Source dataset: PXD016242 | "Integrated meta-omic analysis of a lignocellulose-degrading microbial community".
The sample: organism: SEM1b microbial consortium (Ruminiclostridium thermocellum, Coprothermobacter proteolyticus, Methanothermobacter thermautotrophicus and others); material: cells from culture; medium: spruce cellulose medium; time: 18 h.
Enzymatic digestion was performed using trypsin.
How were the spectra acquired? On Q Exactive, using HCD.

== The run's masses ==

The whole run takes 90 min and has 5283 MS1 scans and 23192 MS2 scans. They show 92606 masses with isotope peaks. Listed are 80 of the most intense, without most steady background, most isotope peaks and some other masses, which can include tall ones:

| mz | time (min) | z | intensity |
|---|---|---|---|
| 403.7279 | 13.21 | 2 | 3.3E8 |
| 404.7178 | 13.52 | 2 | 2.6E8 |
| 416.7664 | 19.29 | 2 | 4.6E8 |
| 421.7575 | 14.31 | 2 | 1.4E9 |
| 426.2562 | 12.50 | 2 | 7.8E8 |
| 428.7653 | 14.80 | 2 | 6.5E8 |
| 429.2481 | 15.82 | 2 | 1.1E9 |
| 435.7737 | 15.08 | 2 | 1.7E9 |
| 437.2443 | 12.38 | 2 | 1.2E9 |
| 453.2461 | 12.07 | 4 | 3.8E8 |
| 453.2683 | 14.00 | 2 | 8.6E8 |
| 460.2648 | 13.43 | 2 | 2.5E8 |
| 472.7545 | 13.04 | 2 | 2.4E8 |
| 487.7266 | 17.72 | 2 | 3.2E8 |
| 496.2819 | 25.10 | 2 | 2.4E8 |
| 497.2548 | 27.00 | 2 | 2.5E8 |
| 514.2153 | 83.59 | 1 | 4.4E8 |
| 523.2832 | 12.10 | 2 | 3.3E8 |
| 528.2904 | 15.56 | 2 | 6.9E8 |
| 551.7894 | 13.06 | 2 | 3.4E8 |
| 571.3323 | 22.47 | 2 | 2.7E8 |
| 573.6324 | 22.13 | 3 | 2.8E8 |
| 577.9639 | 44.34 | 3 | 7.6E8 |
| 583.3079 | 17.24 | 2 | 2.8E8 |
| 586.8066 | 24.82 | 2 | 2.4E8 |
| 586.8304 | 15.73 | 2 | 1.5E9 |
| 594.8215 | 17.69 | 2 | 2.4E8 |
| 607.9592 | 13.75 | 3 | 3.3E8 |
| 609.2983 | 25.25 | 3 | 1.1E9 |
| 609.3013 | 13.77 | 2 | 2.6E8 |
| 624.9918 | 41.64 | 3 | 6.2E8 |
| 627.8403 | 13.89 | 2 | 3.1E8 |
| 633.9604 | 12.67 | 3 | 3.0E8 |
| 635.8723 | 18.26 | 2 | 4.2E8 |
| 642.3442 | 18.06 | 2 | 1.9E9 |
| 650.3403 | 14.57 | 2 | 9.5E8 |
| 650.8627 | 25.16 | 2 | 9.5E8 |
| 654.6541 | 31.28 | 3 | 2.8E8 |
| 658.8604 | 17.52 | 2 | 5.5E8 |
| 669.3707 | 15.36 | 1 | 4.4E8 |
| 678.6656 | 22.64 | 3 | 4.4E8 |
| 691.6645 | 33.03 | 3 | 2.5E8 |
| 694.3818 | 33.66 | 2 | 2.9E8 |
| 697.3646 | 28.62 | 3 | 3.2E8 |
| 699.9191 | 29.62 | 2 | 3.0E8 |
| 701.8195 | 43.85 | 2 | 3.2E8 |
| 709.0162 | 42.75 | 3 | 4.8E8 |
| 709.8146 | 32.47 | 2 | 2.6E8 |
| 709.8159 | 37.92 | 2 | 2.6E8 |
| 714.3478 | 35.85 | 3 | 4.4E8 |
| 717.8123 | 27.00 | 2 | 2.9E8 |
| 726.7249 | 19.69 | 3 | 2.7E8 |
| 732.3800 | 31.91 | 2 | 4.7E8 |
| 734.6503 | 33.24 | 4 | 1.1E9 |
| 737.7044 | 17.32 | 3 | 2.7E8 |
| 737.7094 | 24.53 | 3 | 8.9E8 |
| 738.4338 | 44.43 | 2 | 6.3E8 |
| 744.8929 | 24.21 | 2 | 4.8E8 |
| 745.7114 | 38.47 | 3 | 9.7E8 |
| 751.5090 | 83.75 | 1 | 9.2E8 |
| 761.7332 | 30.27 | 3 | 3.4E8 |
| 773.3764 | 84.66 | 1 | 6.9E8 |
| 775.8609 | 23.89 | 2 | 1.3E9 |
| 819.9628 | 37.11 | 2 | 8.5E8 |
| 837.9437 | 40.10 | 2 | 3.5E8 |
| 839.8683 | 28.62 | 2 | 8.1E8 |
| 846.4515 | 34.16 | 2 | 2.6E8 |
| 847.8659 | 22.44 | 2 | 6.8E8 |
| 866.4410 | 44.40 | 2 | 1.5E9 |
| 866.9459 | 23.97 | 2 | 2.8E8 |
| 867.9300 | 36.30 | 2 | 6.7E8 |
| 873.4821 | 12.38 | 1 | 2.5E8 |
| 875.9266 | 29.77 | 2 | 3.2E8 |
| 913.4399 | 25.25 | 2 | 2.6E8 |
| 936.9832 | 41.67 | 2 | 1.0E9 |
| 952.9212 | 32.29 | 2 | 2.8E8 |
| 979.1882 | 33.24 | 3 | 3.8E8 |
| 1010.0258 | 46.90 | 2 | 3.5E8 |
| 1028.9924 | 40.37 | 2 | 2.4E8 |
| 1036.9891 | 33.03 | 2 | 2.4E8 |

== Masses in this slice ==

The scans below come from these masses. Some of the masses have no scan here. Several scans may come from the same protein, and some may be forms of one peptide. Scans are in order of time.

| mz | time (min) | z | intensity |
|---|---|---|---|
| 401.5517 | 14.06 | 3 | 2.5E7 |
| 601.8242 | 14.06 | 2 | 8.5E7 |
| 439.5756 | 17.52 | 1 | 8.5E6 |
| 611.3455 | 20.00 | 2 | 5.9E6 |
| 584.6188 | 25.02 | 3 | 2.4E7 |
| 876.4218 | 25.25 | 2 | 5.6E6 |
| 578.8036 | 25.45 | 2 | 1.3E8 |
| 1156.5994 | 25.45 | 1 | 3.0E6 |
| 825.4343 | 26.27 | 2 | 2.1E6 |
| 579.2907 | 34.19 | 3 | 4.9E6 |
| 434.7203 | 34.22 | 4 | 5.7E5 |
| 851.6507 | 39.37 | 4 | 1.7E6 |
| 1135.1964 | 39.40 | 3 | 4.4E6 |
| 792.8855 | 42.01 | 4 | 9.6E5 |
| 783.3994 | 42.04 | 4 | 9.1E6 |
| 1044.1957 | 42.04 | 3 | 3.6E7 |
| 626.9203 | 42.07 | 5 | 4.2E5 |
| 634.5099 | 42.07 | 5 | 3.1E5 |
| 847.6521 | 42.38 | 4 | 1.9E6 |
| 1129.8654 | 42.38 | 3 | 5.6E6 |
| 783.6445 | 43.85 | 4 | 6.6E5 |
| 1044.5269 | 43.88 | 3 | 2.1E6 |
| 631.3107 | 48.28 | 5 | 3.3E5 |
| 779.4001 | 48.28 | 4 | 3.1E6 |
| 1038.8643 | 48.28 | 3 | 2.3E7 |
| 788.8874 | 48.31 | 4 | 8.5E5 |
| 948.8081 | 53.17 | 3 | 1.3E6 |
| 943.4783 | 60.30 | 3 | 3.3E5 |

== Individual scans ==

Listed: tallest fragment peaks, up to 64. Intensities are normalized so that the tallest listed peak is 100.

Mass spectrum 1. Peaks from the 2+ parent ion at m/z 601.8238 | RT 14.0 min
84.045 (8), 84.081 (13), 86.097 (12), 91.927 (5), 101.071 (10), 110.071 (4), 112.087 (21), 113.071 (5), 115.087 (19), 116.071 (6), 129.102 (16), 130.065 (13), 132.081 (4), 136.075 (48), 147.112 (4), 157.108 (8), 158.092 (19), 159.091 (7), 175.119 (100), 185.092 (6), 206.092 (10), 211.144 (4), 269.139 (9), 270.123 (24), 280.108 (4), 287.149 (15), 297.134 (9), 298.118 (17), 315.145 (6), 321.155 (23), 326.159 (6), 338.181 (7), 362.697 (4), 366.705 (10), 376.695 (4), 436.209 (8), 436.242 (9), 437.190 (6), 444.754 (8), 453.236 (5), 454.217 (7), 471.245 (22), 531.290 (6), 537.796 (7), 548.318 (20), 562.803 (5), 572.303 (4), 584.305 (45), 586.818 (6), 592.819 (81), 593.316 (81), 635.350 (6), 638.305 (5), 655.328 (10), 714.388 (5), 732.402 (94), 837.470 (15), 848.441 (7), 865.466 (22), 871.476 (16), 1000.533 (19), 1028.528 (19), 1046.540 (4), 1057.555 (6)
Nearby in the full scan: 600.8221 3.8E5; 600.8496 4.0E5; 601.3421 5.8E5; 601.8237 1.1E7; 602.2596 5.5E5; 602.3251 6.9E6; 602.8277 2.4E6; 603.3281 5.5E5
Matched peaks: 84.045 is Imm-Q-NH3 | 86.097 is Imm-L/I | 101.071 is a(1) | 112.087 is Imm-R-NH3 | 136.075 is Imm-Y | 157.108 is y(1)-H2O | 158.092 is y(1)-NH3 | 159.091 is Imm-W | 175.119 is y(1) | 185.092 is internal-PS | 211.144 is internal-PL | 287.149 is a(2) | 297.134 is b(2)-H2O | 298.118 is b(2)-NH3 | 315.145 is b(2) | 321.155 is y(2)-NH3 | 338.181 is y(2) | 366.705 is y(6)++ | 376.695 is b(6)++ | 436.242 is y(7)-NH3++ | 444.754 is y(7)++ | 453.236 is b(3)-H2O | 454.217 is b(3)-NH3 | 471.245 is b(3) | 531.290 is y(4)-NH3 | 537.796 is y(8)++ | 548.318 is y(4) | 592.819 is precursor-H2O++ | 593.316 is precursor-NH3++ | 635.350 is y(5) | 638.305 is b(5)-NH3 | 655.328 is b(5) | 714.388 is y(6)-H2O | 732.402 is y(6) | 837.470 is a(7) | 848.441 is b(7)-NH3 | 865.466 is b(7) | 871.476 is y(7)-NH3 | 1000.533 is a(8) | 1028.528 is b(8) | 1057.555 is y(8)-NH3
Best candidate: QWRPSPLYR
Confidence: 0.99
Source protein: Tryptophan synthase beta chain (trpB, A3DER4, Acetivibrio thermocellus)

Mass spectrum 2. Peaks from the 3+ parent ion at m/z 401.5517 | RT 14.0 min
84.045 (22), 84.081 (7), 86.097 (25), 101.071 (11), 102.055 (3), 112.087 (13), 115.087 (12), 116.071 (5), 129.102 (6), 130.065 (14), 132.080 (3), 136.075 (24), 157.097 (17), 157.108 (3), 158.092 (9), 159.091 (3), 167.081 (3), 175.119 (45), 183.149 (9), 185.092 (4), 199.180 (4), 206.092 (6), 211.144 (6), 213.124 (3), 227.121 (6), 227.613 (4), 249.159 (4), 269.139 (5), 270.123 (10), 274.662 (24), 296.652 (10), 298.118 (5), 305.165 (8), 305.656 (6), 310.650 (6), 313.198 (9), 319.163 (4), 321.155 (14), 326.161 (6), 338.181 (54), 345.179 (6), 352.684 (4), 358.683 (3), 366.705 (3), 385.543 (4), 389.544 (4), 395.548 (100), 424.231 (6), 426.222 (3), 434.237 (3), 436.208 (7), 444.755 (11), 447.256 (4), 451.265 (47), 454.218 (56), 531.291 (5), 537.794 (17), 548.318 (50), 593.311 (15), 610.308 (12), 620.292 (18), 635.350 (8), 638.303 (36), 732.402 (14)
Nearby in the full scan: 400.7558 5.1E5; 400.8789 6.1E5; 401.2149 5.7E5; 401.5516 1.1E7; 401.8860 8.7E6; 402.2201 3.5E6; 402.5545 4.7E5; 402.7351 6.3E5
The same neutral mass as scan 1, at another charge and at about the same time. The peaks in common include scan 1's y(1), y(2), y(4), y(5), y(6), y(6)++, y(7)++ and y(8)++.
Matched peaks: 84.045 is Imm-Q-NH3 | 86.097 is Imm-L/I | 101.071 is a(1) | 112.087 is Imm-R-NH3 | 136.075 is Imm-Y | 157.097 is internal-PS-CO | 157.108 is y(1)-H2O | 158.092 is y(1)-NH3 | 159.091 is Imm-W | 167.081 is internal-PS-H2O | 175.119 is y(1) | 183.149 is internal-PL-CO | 185.092 is internal-PS | 211.144 is internal-PL | 227.121 is b(3)-H2O++ | 227.613 is b(3)-NH3++ | 274.662 is y(4)++ | 298.118 is b(2)-NH3 | 319.163 is b(5)-H2O++ | 321.155 is y(2)-NH3 | 338.181 is y(2) | 366.705 is y(6)++ | 395.548 is precursor-H2O+++ | 424.231 is b(7)-H2O++ | 434.237 is y(3)-NH3 | 444.755 is y(7)++ | 451.265 is y(3) | 454.218 is b(3)-NH3 | 531.291 is y(4)-NH3 | 537.794 is y(8)++ | 548.318 is y(4) | 635.350 is y(5) | 638.303 is b(5)-NH3 | 732.402 is y(6)
Best candidate: QWRPSPLYR
Confidence: 0.99
Source protein: Tryptophan synthase beta chain (trpB, A3DER4, Acetivibrio thermocellus)

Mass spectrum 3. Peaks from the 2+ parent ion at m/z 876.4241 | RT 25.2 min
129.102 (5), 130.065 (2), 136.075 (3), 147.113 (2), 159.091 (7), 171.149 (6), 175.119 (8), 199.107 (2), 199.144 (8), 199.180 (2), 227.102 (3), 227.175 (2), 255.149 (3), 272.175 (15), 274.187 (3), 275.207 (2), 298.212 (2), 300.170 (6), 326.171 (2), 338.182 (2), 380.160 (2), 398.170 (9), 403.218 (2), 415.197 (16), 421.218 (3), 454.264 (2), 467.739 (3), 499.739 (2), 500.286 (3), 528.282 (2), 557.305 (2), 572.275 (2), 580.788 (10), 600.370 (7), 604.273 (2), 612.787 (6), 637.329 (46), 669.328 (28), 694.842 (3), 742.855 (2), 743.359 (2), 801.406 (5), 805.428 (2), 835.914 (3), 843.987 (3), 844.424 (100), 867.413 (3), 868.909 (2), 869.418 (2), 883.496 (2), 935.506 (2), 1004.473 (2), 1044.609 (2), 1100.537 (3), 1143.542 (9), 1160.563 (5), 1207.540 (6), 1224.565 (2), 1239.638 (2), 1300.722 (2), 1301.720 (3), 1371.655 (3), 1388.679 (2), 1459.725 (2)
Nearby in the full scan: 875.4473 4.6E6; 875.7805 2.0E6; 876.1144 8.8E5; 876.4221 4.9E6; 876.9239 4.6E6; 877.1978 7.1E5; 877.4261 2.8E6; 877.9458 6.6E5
Matched peaks: 136.075 is Imm-Y | 159.091 is Imm-W | 175.119 is y(1) | 272.175 is a(2) | 300.170 is b(2) | 326.171 is internal-DIP | 338.182 is y(2) | 415.197 is b(3) | 421.218 is y(3)-CH4SO | 467.739 is y(7)-CH4SO++ | 499.739 is y(7)++ | 500.286 is a(4) | 528.282 is b(4) | 580.788 is y(9)-CH4SO++ | 604.273 is y(9)-NH3++ | 612.787 is y(9)++ | 637.329 is y(10)-CH4SO++ | 669.328 is y(10)++ | 805.428 is y(6)-CH4SO | 844.424 is precursor-CH4SO++ | 867.413 is precursor-H2O++ | 1160.563 is y(9)-CH4SO | 1207.540 is y(9)-NH3 | 1224.565 is y(9) | 1388.679 is y(11)-CH4SO
Best candidate: WIDIPEEVREM[Oxidation]YR
Confidence: 0.99
Source protein: Tryptophan synthase beta chain (trpB, A3DER4, Acetivibrio thermocellus)

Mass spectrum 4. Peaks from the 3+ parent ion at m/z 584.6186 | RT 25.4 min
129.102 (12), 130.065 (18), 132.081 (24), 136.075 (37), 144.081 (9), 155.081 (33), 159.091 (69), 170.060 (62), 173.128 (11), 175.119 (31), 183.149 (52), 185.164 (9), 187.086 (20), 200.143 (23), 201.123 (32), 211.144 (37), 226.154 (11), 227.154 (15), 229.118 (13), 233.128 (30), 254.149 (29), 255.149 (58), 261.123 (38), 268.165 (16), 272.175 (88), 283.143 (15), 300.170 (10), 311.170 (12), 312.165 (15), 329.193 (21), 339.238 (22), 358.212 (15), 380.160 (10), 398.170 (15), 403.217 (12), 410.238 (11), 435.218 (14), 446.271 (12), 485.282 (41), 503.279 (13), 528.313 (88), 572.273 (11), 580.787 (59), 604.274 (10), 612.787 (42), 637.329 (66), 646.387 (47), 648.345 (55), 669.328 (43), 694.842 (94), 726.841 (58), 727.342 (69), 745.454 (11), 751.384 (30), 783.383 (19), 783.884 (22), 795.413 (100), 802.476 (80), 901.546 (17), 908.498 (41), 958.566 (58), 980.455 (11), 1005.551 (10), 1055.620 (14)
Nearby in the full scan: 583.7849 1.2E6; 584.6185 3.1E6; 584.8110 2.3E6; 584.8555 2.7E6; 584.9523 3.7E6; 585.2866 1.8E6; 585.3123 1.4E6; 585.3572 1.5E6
Same neutral mass as scan 3, in a different charge state and at about the same time. Recurring here: scan 3's b(2), y(1), y(9)++ and y(10)++.
Matched peaks: 136.075 is Imm-Y | 159.091 is Imm-W | 175.119 is y(1) | 272.175 is a(2) | 300.170 is b(2) | 403.217 is y(6)-CH4SO++ | 435.218 is y(6)++ | 580.787 is y(9)-CH4SO++ | 604.274 is y(9)-NH3++ | 612.787 is y(9)++ | 637.329 is y(10)-CH4SO++ | 669.328 is y(10)++ | 694.842 is y(11)-CH4SO++ | 726.841 is y(11)++ | 727.342 is y(11)++ M+1 | 751.384 is y(12)-CH4SO++ | 783.383 is y(12)++ | 783.884 is y(12)++ M+1 | 980.455 is y(7)-H2O
Best candidate: WIDIPEEVREM[Oxidation]YR
Confidence: 0.99
Source protein: Tryptophan synthase beta chain (trpB, A3DER4, Acetivibrio thermocellus)
Probably co-isolated: LPGVGVSIGLTR [z=2] - 211.144 is b(2) | 268.165 is b(3) | 446.271 is y(4) | 646.387 is y(6) | 745.454 is y(7) | 802.476 is y(8) | 901.546 is y(9) | 958.566 is y(10) | 1055.620 is y(11)

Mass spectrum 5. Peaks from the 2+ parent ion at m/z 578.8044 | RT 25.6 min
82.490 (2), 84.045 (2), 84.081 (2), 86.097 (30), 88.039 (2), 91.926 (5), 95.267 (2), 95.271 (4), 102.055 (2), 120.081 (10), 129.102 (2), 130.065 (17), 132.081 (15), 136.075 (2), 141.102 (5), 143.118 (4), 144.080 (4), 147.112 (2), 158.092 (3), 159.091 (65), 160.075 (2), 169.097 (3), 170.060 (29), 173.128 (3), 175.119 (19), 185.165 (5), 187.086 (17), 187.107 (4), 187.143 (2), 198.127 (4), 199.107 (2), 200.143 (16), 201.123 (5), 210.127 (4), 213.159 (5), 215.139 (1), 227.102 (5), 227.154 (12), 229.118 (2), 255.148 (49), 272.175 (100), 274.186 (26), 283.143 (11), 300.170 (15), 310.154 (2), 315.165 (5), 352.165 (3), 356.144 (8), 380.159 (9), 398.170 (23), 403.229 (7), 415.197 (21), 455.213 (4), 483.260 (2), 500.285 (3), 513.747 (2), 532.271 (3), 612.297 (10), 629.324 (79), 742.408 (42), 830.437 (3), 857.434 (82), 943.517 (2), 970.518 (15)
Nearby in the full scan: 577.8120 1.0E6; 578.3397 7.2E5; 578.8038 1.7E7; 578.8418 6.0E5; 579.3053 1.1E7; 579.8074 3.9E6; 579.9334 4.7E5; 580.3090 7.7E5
Relative to scan 3, the neutral mass is about 595.24 Da lighter. Shared peaks include that scan's b(2), b(3) and y(1). Moved by the same mass, divided by the ion's charge: that scan's y(9) to 629.324 (y(5) here), y(9)++ to 315.165 (y(5)++ here).
Matched peaks: 84.045 is Imm-E-H2O | 86.097 is Imm-L/I | 88.039 is Imm-D | 102.055 is Imm-E | 158.092 is y(1)-NH3 | 159.091 is Imm-W | 175.119 is y(1) | 199.107 is internal-PE-CO | 201.123 is internal-ID-CO | 227.102 is internal-PE | 229.118 is internal-ID | 272.175 is a(2) | 274.186 is y(2) | 300.170 is b(2) | 315.165 is y(5)++ | 356.144 is internal-PEE | 403.229 is y(3) | 415.197 is b(3) | 455.213 is internal-DIPE | 532.271 is y(4) | 612.297 is y(5)-NH3 | 629.324 is y(5) | 742.408 is y(6) | 857.434 is y(7) | 970.518 is y(8)
Best candidate: WIDIPEEVR
Confidence: 0.99
Source protein: Tryptophan synthase beta chain (trpB, A3DER4, Acetivibrio thermocellus)

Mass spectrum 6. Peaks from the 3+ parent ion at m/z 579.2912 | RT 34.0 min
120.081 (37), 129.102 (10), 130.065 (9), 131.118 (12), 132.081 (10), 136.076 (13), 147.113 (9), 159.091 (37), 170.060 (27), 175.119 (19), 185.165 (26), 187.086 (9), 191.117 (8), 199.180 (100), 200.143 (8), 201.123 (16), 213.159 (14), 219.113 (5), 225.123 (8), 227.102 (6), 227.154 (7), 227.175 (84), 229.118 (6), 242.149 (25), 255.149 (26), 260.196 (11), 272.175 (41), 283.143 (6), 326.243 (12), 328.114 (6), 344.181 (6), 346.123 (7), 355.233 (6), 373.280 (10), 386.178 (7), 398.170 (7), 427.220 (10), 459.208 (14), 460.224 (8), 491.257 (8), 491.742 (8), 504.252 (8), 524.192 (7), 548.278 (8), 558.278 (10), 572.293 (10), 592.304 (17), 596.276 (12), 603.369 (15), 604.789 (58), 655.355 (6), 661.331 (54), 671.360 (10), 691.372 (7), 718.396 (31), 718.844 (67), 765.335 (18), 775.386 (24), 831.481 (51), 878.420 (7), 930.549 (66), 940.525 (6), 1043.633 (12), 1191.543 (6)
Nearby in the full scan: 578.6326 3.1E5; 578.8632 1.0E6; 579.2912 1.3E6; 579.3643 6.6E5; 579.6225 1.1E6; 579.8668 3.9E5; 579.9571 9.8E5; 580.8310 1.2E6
Against scan 3, this peptide measures about 15.98 Da lighter. Recurring here: that scan's y(1). Moved by the same mass, divided by the ion's charge: that scan's y(7)++ to 491.742, y(9)++ to 604.789, y(10)++ to 661.331.
Matched peaks: 136.076 is Imm-Y | 159.091 is Imm-W | 175.119 is y(1) | 272.175 is a(2) | 427.220 is y(6)++ | 491.742 is y(7)++ | 596.276 is y(9)-NH3++ | 604.789 is y(9)++ | 661.331 is y(10)++ | 718.844 is y(11)++ | 775.386 is y(12)++ | 1191.543 is y(9)-NH3
Best candidate: WIDIPEEVREMYR
Confidence: 0.90
Source protein: Tryptophan synthase beta chain (trpB, A3DER4, Acetivibrio thermocellus)

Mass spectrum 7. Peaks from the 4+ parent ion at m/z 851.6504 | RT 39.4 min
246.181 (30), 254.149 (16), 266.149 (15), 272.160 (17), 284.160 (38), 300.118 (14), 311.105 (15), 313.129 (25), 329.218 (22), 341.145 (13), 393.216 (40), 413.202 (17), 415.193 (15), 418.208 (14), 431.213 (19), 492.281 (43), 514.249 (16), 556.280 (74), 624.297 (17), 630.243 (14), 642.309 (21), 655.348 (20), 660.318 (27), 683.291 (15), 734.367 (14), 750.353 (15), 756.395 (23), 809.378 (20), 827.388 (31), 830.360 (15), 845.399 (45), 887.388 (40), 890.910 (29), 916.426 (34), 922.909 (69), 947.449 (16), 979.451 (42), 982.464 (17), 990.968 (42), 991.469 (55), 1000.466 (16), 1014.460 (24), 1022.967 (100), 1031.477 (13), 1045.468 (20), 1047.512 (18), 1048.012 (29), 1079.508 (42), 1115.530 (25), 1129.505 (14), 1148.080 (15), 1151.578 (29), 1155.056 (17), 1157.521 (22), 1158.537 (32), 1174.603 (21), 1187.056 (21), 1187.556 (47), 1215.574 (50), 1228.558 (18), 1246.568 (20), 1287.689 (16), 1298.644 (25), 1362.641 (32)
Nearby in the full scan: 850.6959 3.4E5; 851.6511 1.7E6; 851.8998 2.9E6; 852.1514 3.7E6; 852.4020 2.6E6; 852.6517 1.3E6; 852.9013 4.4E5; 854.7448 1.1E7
Matched peaks: 246.181 is y(2) | 254.149 is internal-SAL-H2O | 272.160 is internal-SAL | 284.160 is b(3)-H2O | 311.105 is internal-YM[Oxidation] | 329.218 is y(3)-CH4SO | 393.216 is y(3) | 413.202 is b(4)-H2O | 431.213 is b(4) | 492.281 is y(4)-CH4SO | 514.249 is b(5)-H2O | 556.280 is y(4) | 642.309 is b(7)-H2O | 655.348 is y(5) | 660.318 is b(7) | 750.353 is y(12)++ | 756.395 is y(6) | 827.388 is b(9)-H2O | 845.399 is b(9) | 887.388 is y(14)++ | 890.910 is y(15)-CH4SO++ | 916.426 is y(7) | 922.909 is y(15)++ | 947.449 is y(16)-CH4SO++ | 979.451 is y(16)++ | 990.968 is y(17)-CH4SO++ | 991.469 is y(17)-CH4SO++ M+1 | 1014.460 is b(10)-NH3 | 1022.967 is y(17)++ | 1031.477 is b(10) | 1045.468 is y(8) | 1047.512 is y(18)-CH4SO++ | 1048.012 is y(18)-CH4SO++ M+1 | 1079.508 is y(18)++ | 1151.578 is y(10)-CH4SO | 1155.056 is y(21)-CH4SO++ | 1157.521 is b(12)-H2O | 1187.056 is y(21)++ | 1187.556 is y(21)++ M+1 | 1215.574 is y(10) | 1228.558 is b(13)-H2O | 1246.568 is b(13) | 1298.644 is y(11)-CH4SO | 1362.641 is y(11)
Best candidate: LSTETGAGQWGSALSLAC[Carbamidomethyl]NHFGLEC[Carbamidomethyl]TVYM[Oxidation]VK
Confidence: 0.99
Source protein: Tryptophan synthase beta chain (trpB, A3DER4, Acetivibrio thermocellus)

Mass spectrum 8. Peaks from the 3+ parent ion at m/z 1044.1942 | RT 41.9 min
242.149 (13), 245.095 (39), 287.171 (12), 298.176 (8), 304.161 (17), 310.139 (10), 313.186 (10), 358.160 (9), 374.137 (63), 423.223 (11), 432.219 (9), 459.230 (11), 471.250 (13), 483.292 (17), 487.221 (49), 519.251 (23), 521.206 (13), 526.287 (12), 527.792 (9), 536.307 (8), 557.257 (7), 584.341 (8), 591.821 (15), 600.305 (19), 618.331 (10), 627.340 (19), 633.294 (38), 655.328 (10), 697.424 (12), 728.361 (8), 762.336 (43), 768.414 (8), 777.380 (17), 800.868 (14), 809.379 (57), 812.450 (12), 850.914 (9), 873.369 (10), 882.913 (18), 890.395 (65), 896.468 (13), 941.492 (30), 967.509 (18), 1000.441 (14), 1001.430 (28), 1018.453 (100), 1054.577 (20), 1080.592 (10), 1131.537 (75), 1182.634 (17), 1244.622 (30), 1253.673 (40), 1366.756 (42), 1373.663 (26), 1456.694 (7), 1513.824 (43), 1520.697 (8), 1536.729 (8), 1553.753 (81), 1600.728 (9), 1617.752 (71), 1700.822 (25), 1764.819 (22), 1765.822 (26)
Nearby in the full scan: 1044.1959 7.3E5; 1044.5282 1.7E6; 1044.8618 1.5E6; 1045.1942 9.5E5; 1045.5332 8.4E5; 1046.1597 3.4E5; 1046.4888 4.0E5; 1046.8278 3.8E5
Matched peaks: 242.149 is b(5)++ | 245.095 is internal-PM[Oxidation] | 287.171 is b(3) | 298.176 is internal-PVT | 304.161 is y(2) | 313.186 is internal-LQA | 358.160 is internal-LDE | 374.137 is internal-PM[Oxidation]E | 432.219 is y(3) | 471.250 is b(9)++ | 483.292 is b(5) | 487.221 is internal-PM[Oxidation]EL | 519.251 is y(4) | 521.206 is internal-FPM[Oxidation]E | 526.287 is internal-PVTLD | 527.792 is b(10)++ | 584.341 is b(6) | 591.821 is b(11)++ | 600.305 is internal-PM[Oxidation]ELI | 618.331 is b(12)-H2O++ | 627.340 is b(12)++ | 633.294 is y(5) | 655.328 is internal-PVTLDE | 697.424 is b(7) | 728.361 is internal-PM[Oxidation]ELIQ | 762.336 is y(6) | 777.380 is y(13)-CH4SO++ | 800.868 is y(13)-NH3++ | 809.379 is y(13)++ | 812.450 is b(8) | 850.914 is y(14)-CH4SO++ | 873.369 is y(7)-NH3 | 882.913 is y(14)++ | 890.395 is y(7) | 941.492 is b(9) | 1000.441 is y(8)-H2O | 1001.430 is y(8)-NH3 | 1018.453 is y(8) | 1054.577 is b(10) | 1131.537 is y(9) | 1182.634 is b(11) | 1244.622 is y(10) | 1253.673 is b(12) | 1366.756 is b(13) | 1373.663 is y(11) | 1456.694 is y(12)-CH4SO | 1513.824 is b(14) | 1520.697 is y(12) | 1553.753 is y(13)-CH4SO | 1600.728 is y(13)-NH3 | 1617.752 is y(13) | 1700.822 is y(14)-CH4SO | 1764.819 is y(14) | 1765.822 is y(14) M+1
Best candidate: TGKPVTLDELQAIFPM[Oxidation]ELIQQENSQER
Confidence: 0.99
Source protein: Tryptophan synthase beta chain (trpB, A3DER4, Acetivibrio thermocellus)

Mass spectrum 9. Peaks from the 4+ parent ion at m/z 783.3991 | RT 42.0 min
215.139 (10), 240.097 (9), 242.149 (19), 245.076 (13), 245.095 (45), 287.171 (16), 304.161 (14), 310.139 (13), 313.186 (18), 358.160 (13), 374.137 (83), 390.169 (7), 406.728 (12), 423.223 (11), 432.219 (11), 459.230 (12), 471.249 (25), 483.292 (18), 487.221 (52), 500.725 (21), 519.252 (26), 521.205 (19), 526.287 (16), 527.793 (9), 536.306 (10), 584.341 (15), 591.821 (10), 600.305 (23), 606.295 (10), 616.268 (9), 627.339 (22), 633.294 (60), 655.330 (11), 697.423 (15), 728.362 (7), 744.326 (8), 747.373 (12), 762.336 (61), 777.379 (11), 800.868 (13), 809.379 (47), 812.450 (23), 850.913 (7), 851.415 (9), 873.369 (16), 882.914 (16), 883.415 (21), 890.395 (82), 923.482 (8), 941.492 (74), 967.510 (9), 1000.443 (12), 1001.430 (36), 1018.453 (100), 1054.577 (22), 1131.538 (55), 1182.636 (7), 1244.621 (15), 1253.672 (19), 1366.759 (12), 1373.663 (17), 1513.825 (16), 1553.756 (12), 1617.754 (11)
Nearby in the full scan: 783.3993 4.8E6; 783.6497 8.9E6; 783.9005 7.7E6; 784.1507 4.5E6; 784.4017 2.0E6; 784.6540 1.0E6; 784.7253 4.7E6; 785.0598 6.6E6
The same neutral mass as scan 8, in a different charge state and at about the same time. Recurring here: scan 8's y(7), y(8), y(9), y(10), y(11), y(13), y(13)++ and y(14)++.
Matched peaks: 215.139 is internal-TL | 242.149 is b(5)++ | 245.076 is internal-DE | 245.095 is internal-PM[Oxidation] | 287.171 is b(3) | 304.161 is y(2) | 313.186 is internal-LQA | 358.160 is internal-LDE | 374.137 is internal-PM[Oxidation]E | 390.169 is internal-M[Oxidation]EL | 406.728 is b(8)++ | 432.219 is y(3) | 471.249 is b(9)++ | 483.292 is b(5) | 487.221 is internal-PM[Oxidation]EL | 500.725 is y(8)-H2O++ | 519.252 is y(4) | 521.205 is internal-FPM[Oxidation]E | 526.287 is internal-PVTLD | 527.793 is b(10)++ | 584.341 is b(6) | 591.821 is b(11)++ | 600.305 is internal-PM[Oxidation]ELI | 616.268 is y(5)-NH3 | 627.339 is b(12)++ | 633.294 is y(5) | 655.330 is internal-PVTLDE | 697.423 is b(7) | 728.362 is internal-PM[Oxidation]ELIQ | 744.326 is y(6)-H2O | 762.336 is y(6) | 777.379 is y(13)-CH4SO++ | 800.868 is y(13)-NH3++ | 809.379 is y(13)++ | 812.450 is b(8) | 850.913 is y(14)-CH4SO++ | 851.415 is y(14)-CH4SO++ M+1 | 873.369 is y(7)-NH3 | 882.914 is y(14)++ | 883.415 is y(14)++ M+1 | 890.395 is y(7) | 923.482 is b(9)-H2O | 941.492 is b(9) | 1000.443 is y(8)-H2O | 1001.430 is y(8)-NH3 | 1018.453 is y(8) | 1054.577 is b(10) | 1131.538 is y(9) | 1182.636 is b(11) | 1244.621 is y(10) | 1253.672 is b(12) | 1366.759 is b(13) | 1373.663 is y(11) | 1513.825 is b(14) | 1553.756 is y(13)-CH4SO | 1617.754 is y(13)
Best candidate: TGKPVTLDELQAIFPM[Oxidation]ELIQQENSQER
Confidence: 0.99
Source protein: Tryptophan synthase beta chain (trpB, A3DER4, Acetivibrio thermocellus)

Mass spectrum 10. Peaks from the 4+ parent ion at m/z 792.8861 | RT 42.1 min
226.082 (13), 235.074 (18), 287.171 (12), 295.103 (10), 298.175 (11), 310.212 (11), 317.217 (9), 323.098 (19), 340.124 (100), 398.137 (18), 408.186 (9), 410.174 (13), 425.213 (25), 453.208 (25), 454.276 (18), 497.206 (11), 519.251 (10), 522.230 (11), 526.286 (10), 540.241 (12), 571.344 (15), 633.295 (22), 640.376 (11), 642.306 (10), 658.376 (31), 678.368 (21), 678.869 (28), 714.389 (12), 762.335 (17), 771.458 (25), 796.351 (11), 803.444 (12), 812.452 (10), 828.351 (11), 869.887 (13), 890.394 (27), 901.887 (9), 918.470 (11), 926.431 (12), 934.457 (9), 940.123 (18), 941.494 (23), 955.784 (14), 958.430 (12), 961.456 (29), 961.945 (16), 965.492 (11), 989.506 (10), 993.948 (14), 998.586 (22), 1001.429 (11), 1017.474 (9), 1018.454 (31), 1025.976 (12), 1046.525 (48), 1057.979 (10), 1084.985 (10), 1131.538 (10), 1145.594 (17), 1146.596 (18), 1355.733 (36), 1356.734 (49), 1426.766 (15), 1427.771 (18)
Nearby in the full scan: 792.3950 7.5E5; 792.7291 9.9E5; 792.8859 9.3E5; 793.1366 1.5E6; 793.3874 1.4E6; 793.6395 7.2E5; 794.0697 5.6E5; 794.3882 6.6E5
Relative to scan 9, the neutral mass is about 37.95 Da heavier. Recurring here: that scan's b(8), b(9), y(4), y(5), y(6), y(7), y(8) and y(9). Shifted by that mass, divided by the ion's charge: scan 9's y(13)++ to 828.351, y(14)++ to 901.887.
Matched peaks: 287.171 is b(3) | 519.251 is y(4) | 633.295 is y(5) | 762.335 is y(6) | 796.351 is y(13)-CH4SO++ | 812.452 is b(8) | 828.351 is y(13)++ | 869.887 is y(14)-CH4SO++ | 890.394 is y(7) | 901.887 is y(14)++ | 926.431 is y(15)-CH4SO++ | 941.494 is b(9) | 958.430 is y(15)++ | 961.945 is y(16)-CH4SO++ | 993.948 is y(16)++ | 1001.429 is y(8)-NH3 | 1018.454 is y(8) | 1025.976 is y(17)-CH4SO++ | 1057.979 is y(17)++ | 1131.538 is y(9)
Best candidate: TGKPVTLDELQAIFPM[Oxidation]ELIQQENSQER plus a calcium ion in place of two protons (+37.947 Da), site not determined
Confidence: 0.85
Source protein: Tryptophan synthase beta chain (trpB, A3DER4, Acetivibrio thermocellus)

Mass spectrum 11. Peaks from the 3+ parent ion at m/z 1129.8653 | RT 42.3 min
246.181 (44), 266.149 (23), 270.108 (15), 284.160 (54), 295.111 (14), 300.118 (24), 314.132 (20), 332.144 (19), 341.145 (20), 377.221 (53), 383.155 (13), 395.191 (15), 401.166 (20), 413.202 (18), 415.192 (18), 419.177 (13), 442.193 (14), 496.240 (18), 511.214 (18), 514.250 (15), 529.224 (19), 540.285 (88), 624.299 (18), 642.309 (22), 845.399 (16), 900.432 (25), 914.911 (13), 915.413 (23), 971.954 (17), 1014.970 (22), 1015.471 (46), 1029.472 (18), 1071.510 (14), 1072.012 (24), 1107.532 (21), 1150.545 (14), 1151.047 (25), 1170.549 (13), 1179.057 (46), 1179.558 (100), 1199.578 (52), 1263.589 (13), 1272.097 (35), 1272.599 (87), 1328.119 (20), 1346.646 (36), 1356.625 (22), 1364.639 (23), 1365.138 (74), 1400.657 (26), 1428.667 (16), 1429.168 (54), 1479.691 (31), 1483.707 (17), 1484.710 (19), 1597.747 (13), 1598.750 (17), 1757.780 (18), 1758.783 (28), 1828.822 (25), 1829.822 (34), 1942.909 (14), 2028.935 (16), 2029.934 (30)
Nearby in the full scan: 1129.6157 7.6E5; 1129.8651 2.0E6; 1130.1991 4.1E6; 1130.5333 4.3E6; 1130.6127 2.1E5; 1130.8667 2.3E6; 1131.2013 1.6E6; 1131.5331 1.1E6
Relative to scan 7, the neutral mass is about 16.00 Da lighter. The peaks in common include scan 7's b(9) and y(2). Shifted by that mass: that scan's y(3) to 377.221, y(4) to 540.285, y(7) to 900.432, y(8) to 1029.472, y(10) to 1199.578.
Matched peaks: 246.181 is y(2) | 284.160 is b(3)-H2O | 295.111 is internal-YM | 314.132 is internal-TET-H2O | 332.144 is internal-TET | 377.221 is y(3) | 413.202 is b(4)-H2O | 419.177 is internal-STET | 514.250 is b(5)-H2O | 540.285 is y(4) | 642.309 is b(7)-H2O | 845.399 is b(9) | 900.432 is y(7) | 914.911 is y(15)++ | 915.413 is y(15)++ M+1 | 1014.970 is y(17)++ | 1015.471 is y(17)++ M+1 | 1029.472 is y(8) | 1071.510 is y(18)++ | 1072.012 is y(18)++ M+1 | 1150.545 is y(20)++ | 1151.047 is y(20)++ M+1 | 1170.549 is y(21)-NH3++ | 1179.057 is y(21)++ | 1179.558 is y(21)++ M+1 | 1199.578 is y(10) | 1263.589 is y(22)-NH3++ | 1272.097 is y(22)++ | 1272.599 is y(22)++ M+1 | 1346.646 is y(11) | 1364.639 is y(24)++ | 1428.667 is y(26)++ | 1429.168 is y(26)++ M+1 | 1483.707 is y(12) | 1484.710 is y(12) M+1 | 1597.747 is y(13) | 1598.750 is y(13) M+1 | 1757.780 is y(14) | 1758.783 is y(14) M+1 | 1828.822 is y(15) | 1829.822 is y(15) M+1 | 2028.935 is y(17) | 2029.934 is y(17) M+1
Best candidate: LSTETGAGQWGSALSLAC[Carbamidomethyl]NHFGLEC[Carbamidomethyl]TVYMVK
Confidence: 0.99
Source protein: Tryptophan synthase beta chain (trpB, A3DER4, Acetivibrio thermocellus)

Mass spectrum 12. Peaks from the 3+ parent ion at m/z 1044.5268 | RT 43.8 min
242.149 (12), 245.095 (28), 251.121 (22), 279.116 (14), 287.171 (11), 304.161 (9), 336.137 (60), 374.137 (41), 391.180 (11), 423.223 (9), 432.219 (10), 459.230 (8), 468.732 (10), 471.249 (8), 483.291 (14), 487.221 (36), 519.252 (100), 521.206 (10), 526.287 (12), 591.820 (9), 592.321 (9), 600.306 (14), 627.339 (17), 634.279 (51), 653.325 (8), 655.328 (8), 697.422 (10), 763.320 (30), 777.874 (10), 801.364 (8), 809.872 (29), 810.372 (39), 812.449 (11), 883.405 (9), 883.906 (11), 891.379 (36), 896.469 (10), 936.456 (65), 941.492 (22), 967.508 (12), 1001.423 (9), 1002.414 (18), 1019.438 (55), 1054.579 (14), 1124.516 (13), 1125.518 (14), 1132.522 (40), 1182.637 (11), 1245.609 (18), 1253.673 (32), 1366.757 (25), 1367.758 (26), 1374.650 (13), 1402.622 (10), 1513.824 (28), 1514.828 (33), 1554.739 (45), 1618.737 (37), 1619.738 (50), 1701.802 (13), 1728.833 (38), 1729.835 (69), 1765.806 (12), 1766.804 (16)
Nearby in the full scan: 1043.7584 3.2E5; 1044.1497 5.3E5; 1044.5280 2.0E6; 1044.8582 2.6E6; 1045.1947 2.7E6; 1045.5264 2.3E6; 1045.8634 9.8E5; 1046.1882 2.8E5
Relative to scan 9, this peptide measures about 0.99 Da heavier. Recurring here: scan 9's b(11)++, b(12), b(12)++, b(13), b(14), y(2), y(3) and y(4). Moved by the same mass: that scan's y(5) to 634.279, y(6) to 763.320, y(7) to 891.379, y(8) to 1019.438, y(9) to 1132.522.
Matched peaks: 242.149 is b(5)++ | 245.095 is internal-PM[Oxidation] | 251.121 is y(4)-H2O++ | 287.171 is b(3) | 304.161 is y(2) | 374.137 is internal-PM[Oxidation]E | 432.219 is y(3) | 471.249 is b(9)++ | 483.291 is b(5) | 487.221 is internal-PM[Oxidation]EL | 519.252 is y(4) | 521.206 is internal-FPM[Oxidation]E | 526.287 is internal-PVTLD | 591.820 is b(11)++ | 592.321 is b(11)++ M+1 | 600.306 is internal-PM[Oxidation]ELI | 627.339 is b(12)++ | 634.279 is y(5) | 655.328 is internal-PVTLDE | 697.422 is b(7) | 763.320 is y(6) | 777.874 is y(13)-CH4SO++ | 801.364 is y(13)-NH3++ | 809.872 is y(13)++ | 810.372 is y(13)++ M+1 | 812.449 is b(8) | 883.405 is y(14)++ | 883.906 is y(14)++ M+1 | 891.379 is y(7) | 941.492 is b(9) | 1001.423 is y(8)-H2O | 1002.414 is y(8)-NH3 | 1019.438 is y(8) | 1054.579 is b(10) | 1132.522 is y(9) | 1182.637 is b(11) | 1245.609 is y(10) | 1253.673 is b(12) | 1366.757 is b(13) | 1367.758 is b(13) M+1 | 1374.650 is y(11) | 1513.824 is b(14) | 1514.828 is b(14) M+1 | 1554.739 is y(13)-CH4SO | 1618.737 is y(13) | 1619.738 is y(13) M+1 | 1701.802 is y(14)-CH4SO | 1765.806 is y(14) | 1766.804 is y(14) M+1
Best candidate: TGKPVTLDELQAIFPM[Oxidation]ELIQQEN[Deamidated]SQER
Confidence: 0.95
Source protein: Tryptophan synthase beta chain (trpB, A3DER4, Acetivibrio thermocellus)

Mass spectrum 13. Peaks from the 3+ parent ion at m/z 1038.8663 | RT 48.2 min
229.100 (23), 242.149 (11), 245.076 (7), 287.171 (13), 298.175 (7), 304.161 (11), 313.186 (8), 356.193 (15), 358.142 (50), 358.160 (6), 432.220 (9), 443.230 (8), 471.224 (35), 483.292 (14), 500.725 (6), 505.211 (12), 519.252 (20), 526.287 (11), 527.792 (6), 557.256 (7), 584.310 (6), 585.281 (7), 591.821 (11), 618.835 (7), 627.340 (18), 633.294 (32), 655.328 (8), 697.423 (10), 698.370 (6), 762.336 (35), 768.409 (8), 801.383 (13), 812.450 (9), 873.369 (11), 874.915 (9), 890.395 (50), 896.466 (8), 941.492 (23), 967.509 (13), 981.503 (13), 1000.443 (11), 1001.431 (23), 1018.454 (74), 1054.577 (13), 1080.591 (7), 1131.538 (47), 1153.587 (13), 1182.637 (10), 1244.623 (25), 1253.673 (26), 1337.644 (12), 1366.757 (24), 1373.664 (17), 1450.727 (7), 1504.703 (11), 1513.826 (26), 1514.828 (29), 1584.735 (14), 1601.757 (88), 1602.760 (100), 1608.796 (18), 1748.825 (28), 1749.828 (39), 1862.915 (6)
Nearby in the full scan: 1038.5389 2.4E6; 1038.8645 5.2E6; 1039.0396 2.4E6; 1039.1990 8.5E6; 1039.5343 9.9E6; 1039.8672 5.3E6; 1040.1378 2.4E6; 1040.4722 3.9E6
Compared with scan 8, the neutral mass is about 15.98 Da lighter. Recurring here: scan 8's y(4), y(5), y(6), y(7), y(8), y(9), y(10) and y(11). Moved by the same mass, divided by the ion's charge: that scan's y(12) to 1504.703, y(13) to 1601.757, y(13)++ to 801.383, y(14) to 1748.825, y(14)++ to 874.915.
Matched peaks: 229.100 is internal-PM | 242.149 is b(5)++ | 245.076 is internal-DE | 287.171 is b(3) | 298.175 is internal-PVT | 304.161 is y(2) | 313.186 is internal-LQA | 358.142 is internal-PME | 358.160 is internal-LDE | 432.220 is y(3) | 471.224 is internal-PMEL | 483.292 is b(5) | 500.725 is y(8)-H2O++ | 505.211 is internal-FPME | 519.252 is y(4) | 526.287 is internal-PVTLD | 527.792 is b(10)++ | 584.310 is internal-PMELI | 591.821 is b(11)++ | 627.340 is b(12)++ | 633.294 is y(5) | 655.328 is internal-PVTLDE | 697.423 is b(7) | 762.336 is y(6) | 801.383 is y(13)++ | 812.450 is b(8) | 873.369 is y(7)-NH3 | 874.915 is y(14)++ | 890.395 is y(7) | 941.492 is b(9) | 1000.443 is y(8)-H2O | 1001.431 is y(8)-NH3 | 1018.454 is y(8) | 1054.577 is b(10) | 1131.538 is y(9) | 1182.637 is b(11) | 1244.623 is y(10) | 1253.673 is b(12) | 1366.757 is b(13) | 1373.664 is y(11) | 1504.703 is y(12) | 1513.826 is b(14) | 1514.828 is b(14) M+1 | 1584.735 is y(13)-NH3 | 1601.757 is y(13) | 1602.760 is y(13) M+1 | 1748.825 is y(14) | 1749.828 is y(14) M+1
Best candidate: TGKPVTLDELQAIFPMELIQQENSQER
Confidence: 0.99
Source protein: Tryptophan synthase beta chain (trpB, A3DER4, Acetivibrio thermocellus)

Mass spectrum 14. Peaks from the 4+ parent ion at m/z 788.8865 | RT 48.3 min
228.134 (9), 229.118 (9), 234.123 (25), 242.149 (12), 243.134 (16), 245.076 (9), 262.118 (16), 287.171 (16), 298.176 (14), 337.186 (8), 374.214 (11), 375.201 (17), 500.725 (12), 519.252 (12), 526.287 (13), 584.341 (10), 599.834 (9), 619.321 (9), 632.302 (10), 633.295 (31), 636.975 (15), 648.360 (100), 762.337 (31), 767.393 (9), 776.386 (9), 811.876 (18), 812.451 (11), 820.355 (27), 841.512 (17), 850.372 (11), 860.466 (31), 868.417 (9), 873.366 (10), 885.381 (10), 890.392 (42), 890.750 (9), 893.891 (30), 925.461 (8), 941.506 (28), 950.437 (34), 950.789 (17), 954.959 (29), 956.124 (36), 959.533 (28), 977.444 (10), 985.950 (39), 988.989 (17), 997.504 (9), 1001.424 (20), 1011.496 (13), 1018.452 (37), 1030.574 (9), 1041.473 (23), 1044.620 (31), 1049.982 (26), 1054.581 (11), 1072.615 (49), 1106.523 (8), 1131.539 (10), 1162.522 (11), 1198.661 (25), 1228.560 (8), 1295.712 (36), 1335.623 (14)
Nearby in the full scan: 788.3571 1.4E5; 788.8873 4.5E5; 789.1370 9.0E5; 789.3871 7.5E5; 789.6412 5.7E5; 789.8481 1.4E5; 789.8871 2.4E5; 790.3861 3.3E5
Against scan 10, the neutral mass is about 16.00 Da lighter. Shared peaks include that scan's b(3), b(8), y(4), y(5), y(6), y(7), y(8) and y(9). Shifted by that mass, divided by the ion's charge: scan 10's y(13)++ to 820.355, y(14)++ to 893.891, y(15)++ to 950.437, y(16)++ to 985.950, y(17)++ to 1049.982.
Matched peaks: 229.118 is internal-LD | 242.149 is b(5)++ | 243.134 is internal-EL | 245.076 is internal-DE | 287.171 is b(3) | 298.176 is internal-PVT | 500.725 is y(8)-H2O++ | 519.252 is y(4) | 526.287 is internal-PVTLD | 584.341 is b(6) | 633.295 is y(5) | 762.337 is y(6) | 812.451 is b(8) | 820.355 is y(13)++ | 873.366 is y(7)-NH3 | 885.381 is y(14)-NH3++ | 890.392 is y(7) | 893.891 is y(14)++ | 950.437 is y(15)++ | 954.959 is b(17)++ | 977.444 is y(16)-NH3++ | 985.950 is y(16)++ | 1001.424 is y(8)-NH3 | 1011.496 is b(18)++ | 1018.452 is y(8) | 1041.473 is y(17)-NH3++ | 1049.982 is y(17)++ | 1054.581 is b(10) | 1106.523 is y(18)++ | 1131.539 is y(9) | 1162.522 is y(19)-NH3++ | 1228.560 is y(20)++ | 1335.623 is y(22)++
Best candidate: TGKPVTLDELQAIFPMELIQQENSQER plus a calcium ion in place of two protons (+37.947 Da), site not determined
Confidence: 0.90
Source protein: Tryptophan synthase beta chain (trpB, A3DER4, Acetivibrio thermocellus)

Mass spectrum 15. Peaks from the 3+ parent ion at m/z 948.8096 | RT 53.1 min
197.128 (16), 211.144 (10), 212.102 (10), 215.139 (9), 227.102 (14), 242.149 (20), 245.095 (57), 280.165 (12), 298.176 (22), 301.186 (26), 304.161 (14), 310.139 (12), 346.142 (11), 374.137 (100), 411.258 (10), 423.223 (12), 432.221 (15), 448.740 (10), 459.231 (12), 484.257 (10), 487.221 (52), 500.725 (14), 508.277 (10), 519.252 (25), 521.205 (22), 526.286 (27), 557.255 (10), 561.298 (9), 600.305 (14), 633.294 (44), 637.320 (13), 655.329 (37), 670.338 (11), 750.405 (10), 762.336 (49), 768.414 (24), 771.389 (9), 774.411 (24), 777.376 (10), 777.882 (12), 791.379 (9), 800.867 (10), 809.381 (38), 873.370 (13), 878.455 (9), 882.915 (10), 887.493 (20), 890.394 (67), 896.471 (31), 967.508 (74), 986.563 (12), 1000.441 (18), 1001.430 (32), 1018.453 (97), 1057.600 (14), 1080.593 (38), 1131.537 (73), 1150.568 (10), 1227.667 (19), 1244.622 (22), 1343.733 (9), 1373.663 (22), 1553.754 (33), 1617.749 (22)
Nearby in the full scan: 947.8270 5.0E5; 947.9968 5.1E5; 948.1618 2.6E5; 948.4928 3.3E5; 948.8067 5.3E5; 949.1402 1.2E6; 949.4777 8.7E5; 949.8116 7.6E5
Compared with scan 8, the neutral mass is about 286.15 Da lighter. The peaks in common include scan 8's y(7), y(8), y(9), y(10), y(11), y(13), y(13)++ and y(14)++. Moved by the same mass: that scan's b(8) to 526.286 (b(5) here), b(9) to 655.329 (b(6) here), b(10) to 768.414 (b(7) here), b(11) to 896.471 (b(8) here), b(12) to 967.508 (b(9) here).
Matched peaks: 197.128 is b(2) | 215.139 is internal-TL | 242.149 is internal-LQ | 245.095 is internal-PM[Oxidation] | 280.165 is b(3)-H2O | 298.176 is b(3) | 304.161 is y(2) | 374.137 is internal-PM[Oxidation]E | 411.258 is b(4) | 432.221 is y(3) | 487.221 is internal-PM[Oxidation]EL | 500.725 is y(8)-H2O++ | 508.277 is b(5)-H2O | 519.252 is y(4) | 521.205 is internal-FPM[Oxidation]E | 526.286 is b(5) | 600.305 is internal-PM[Oxidation]ELI | 633.294 is y(5) | 637.320 is b(6)-H2O | 655.329 is b(6) | 750.405 is b(7)-H2O | 762.336 is y(6) | 768.414 is b(7) | 777.376 is y(13)-CH4SO++ | 777.882 is y(13)-CH4SO++ M+1 | 800.867 is y(13)-NH3++ | 809.381 is y(13)++ | 873.370 is y(7)-NH3 | 878.455 is b(8)-H2O | 882.915 is y(14)++ | 890.394 is y(7) | 896.471 is b(8) | 967.508 is b(9) | 1000.441 is y(8)-H2O | 1001.430 is y(8)-NH3 | 1018.453 is y(8) | 1080.593 is b(10) | 1131.537 is y(9) | 1227.667 is b(11) | 1244.622 is y(10) | 1373.663 is y(11) | 1553.754 is y(13)-CH4SO | 1617.749 is y(13)
Best candidate: PVTLDELQAIFPM[Oxidation]ELIQQENSQER
Confidence: 0.98
Source protein: Tryptophan synthase beta chain (trpB, A3DER4, Acetivibrio thermocellus)

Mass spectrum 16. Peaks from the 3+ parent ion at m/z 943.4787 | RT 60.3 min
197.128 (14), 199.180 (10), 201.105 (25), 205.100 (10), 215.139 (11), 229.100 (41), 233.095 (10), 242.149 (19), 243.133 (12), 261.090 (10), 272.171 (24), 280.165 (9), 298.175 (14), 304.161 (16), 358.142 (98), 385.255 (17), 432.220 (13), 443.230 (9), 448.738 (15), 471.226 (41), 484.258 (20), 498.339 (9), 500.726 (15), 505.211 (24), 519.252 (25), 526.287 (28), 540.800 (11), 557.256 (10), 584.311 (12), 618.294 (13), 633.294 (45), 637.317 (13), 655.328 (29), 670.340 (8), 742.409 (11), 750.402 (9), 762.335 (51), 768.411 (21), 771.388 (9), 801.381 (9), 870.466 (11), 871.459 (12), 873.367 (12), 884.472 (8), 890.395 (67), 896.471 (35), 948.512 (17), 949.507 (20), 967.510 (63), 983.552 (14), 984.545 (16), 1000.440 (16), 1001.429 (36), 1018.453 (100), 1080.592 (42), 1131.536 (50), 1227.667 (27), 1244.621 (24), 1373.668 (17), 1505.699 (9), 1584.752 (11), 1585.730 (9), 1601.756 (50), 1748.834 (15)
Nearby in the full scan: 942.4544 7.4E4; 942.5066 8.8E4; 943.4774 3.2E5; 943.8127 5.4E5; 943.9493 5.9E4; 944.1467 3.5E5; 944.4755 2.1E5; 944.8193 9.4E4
Against scan 15, the neutral mass is about 15.99 Da lighter. Shared peaks include scan 15's y(4), y(5), y(6), y(7), y(8), y(9), y(10) and y(11). Moved by the same mass, divided by the ion's charge: that scan's y(13) to 1601.756, y(13)++ to 801.381.
Matched peaks: 197.128 is b(2) | 201.105 is internal-PM-CO | 215.139 is internal-TL | 229.100 is internal-PM | 233.095 is internal-ME-CO | 242.149 is internal-LQ | 243.133 is internal-EL | 261.090 is internal-ME | 280.165 is b(3)-H2O | 298.175 is b(3) | 304.161 is y(2) | 358.142 is internal-PME | 432.220 is y(3) | 471.226 is internal-PMEL | 500.726 is y(8)-H2O++ | 505.211 is internal-FPME | 519.252 is y(4) | 526.287 is b(5) | 584.311 is internal-PMELI | 633.294 is y(5) | 637.317 is b(6)-H2O | 655.328 is b(6) | 750.402 is b(7)-H2O | 762.335 is y(6) | 768.411 is b(7) | 801.381 is y(13)++ | 873.367 is y(7)-NH3 | 890.395 is y(7) | 896.471 is b(8) | 967.510 is b(9) | 1000.440 is y(8)-H2O | 1001.429 is y(8)-NH3 | 1018.453 is y(8) | 1080.592 is b(10) | 1131.536 is y(9) | 1227.667 is b(11) | 1244.621 is y(10) | 1373.668 is y(11) | 1601.756 is y(13) | 1748.834 is y(14)
Best candidate: PVTLDELQAIFPMELIQQENSQER
Confidence: 0.99
Source protein: Tryptophan synthase beta chain (trpB, A3DER4, Acetivibrio thermocellus)

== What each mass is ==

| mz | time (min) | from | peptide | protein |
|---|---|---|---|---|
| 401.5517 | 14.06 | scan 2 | QWRPSPLYR | trpB |
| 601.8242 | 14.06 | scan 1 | QWRPSPLYR | trpB |
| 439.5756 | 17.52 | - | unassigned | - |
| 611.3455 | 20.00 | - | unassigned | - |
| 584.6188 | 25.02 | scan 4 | WIDIPEEVREM[Oxidation]YR | trpB |
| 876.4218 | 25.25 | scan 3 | WIDIPEEVREM[Oxidation]YR | trpB |
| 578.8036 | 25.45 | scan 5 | WIDIPEEVR | trpB |
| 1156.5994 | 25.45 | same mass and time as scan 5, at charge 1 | WIDIPEEVR | trpB |
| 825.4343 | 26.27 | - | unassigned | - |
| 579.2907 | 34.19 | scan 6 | WIDIPEEVREMYR | trpB |
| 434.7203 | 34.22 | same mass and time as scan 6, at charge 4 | WIDIPEEVREMYR | trpB |
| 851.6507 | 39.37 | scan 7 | LSTETGAGQWGSALSLAC[Carbamidomethyl]NHFGLEC[Carbamidomethyl]TVYM[Oxidation]VK | trpB |
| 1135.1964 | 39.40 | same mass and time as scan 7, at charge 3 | LSTETGAGQWGSALSLAC[Carbamidomethyl]NHFGLEC[Carbamidomethyl]TVYM[Oxidation]VK | trpB |
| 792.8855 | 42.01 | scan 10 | TGKPVTLDELQAIFPM[Oxidation]ELIQQENSQER, carrying a calcium ion in place of two protons (+37.947 Da) at an undetermined site | trpB |
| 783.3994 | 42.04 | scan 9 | TGKPVTLDELQAIFPM[Oxidation]ELIQQENSQER | trpB |
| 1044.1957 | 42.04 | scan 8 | TGKPVTLDELQAIFPM[Oxidation]ELIQQENSQER | trpB |
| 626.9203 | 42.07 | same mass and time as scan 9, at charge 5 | TGKPVTLDELQAIFPM[Oxidation]ELIQQENSQER | trpB |
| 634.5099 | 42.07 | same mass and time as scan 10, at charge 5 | TGKPVTLDELQAIFPM[Oxidation]ELIQQENSQER plus a calcium ion in place of two protons (+37.947 Da), site not determined | trpB |
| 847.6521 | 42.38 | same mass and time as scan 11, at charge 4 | LSTETGAGQWGSALSLAC[Carbamidomethyl]NHFGLEC[Carbamidomethyl]TVYMVK | trpB |
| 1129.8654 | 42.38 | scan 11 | LSTETGAGQWGSALSLAC[Carbamidomethyl]NHFGLEC[Carbamidomethyl]TVYMVK | trpB |
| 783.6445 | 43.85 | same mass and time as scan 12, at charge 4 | TGKPVTLDELQAIFPM[Oxidation]ELIQQEN[Deamidated]SQER | trpB |
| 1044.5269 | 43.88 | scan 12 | TGKPVTLDELQAIFPM[Oxidation]ELIQQEN[Deamidated]SQER | trpB |
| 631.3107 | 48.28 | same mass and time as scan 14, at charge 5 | TGKPVTLDELQAIFPMELIQQENSQER plus a calcium ion in place of two protons (+37.947 Da), site not determined | trpB |
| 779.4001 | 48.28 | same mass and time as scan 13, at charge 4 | TGKPVTLDELQAIFPMELIQQENSQER | trpB |
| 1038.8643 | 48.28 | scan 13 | TGKPVTLDELQAIFPMELIQQENSQER | trpB |
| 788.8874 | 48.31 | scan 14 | TGKPVTLDELQAIFPMELIQQENSQER with a calcium ion in place of two protons (+37.947 Da) (unlocalised) | trpB |
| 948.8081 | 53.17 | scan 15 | PVTLDELQAIFPM[Oxidation]ELIQQENSQER | trpB |
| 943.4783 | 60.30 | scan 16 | PVTLDELQAIFPMELIQQENSQER | trpB |

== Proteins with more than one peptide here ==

- Scans 1, 2, 3, 4, 5, 6, 7, 8, 9, 10, 11, 12, 13, 14, 15 and 16: 6 peptides of Tryptophan synthase beta chain (trpB, A3DER4, Acetivibrio thermocellus). These scans cover residues 39-87 and 134-164 of its 454 residues.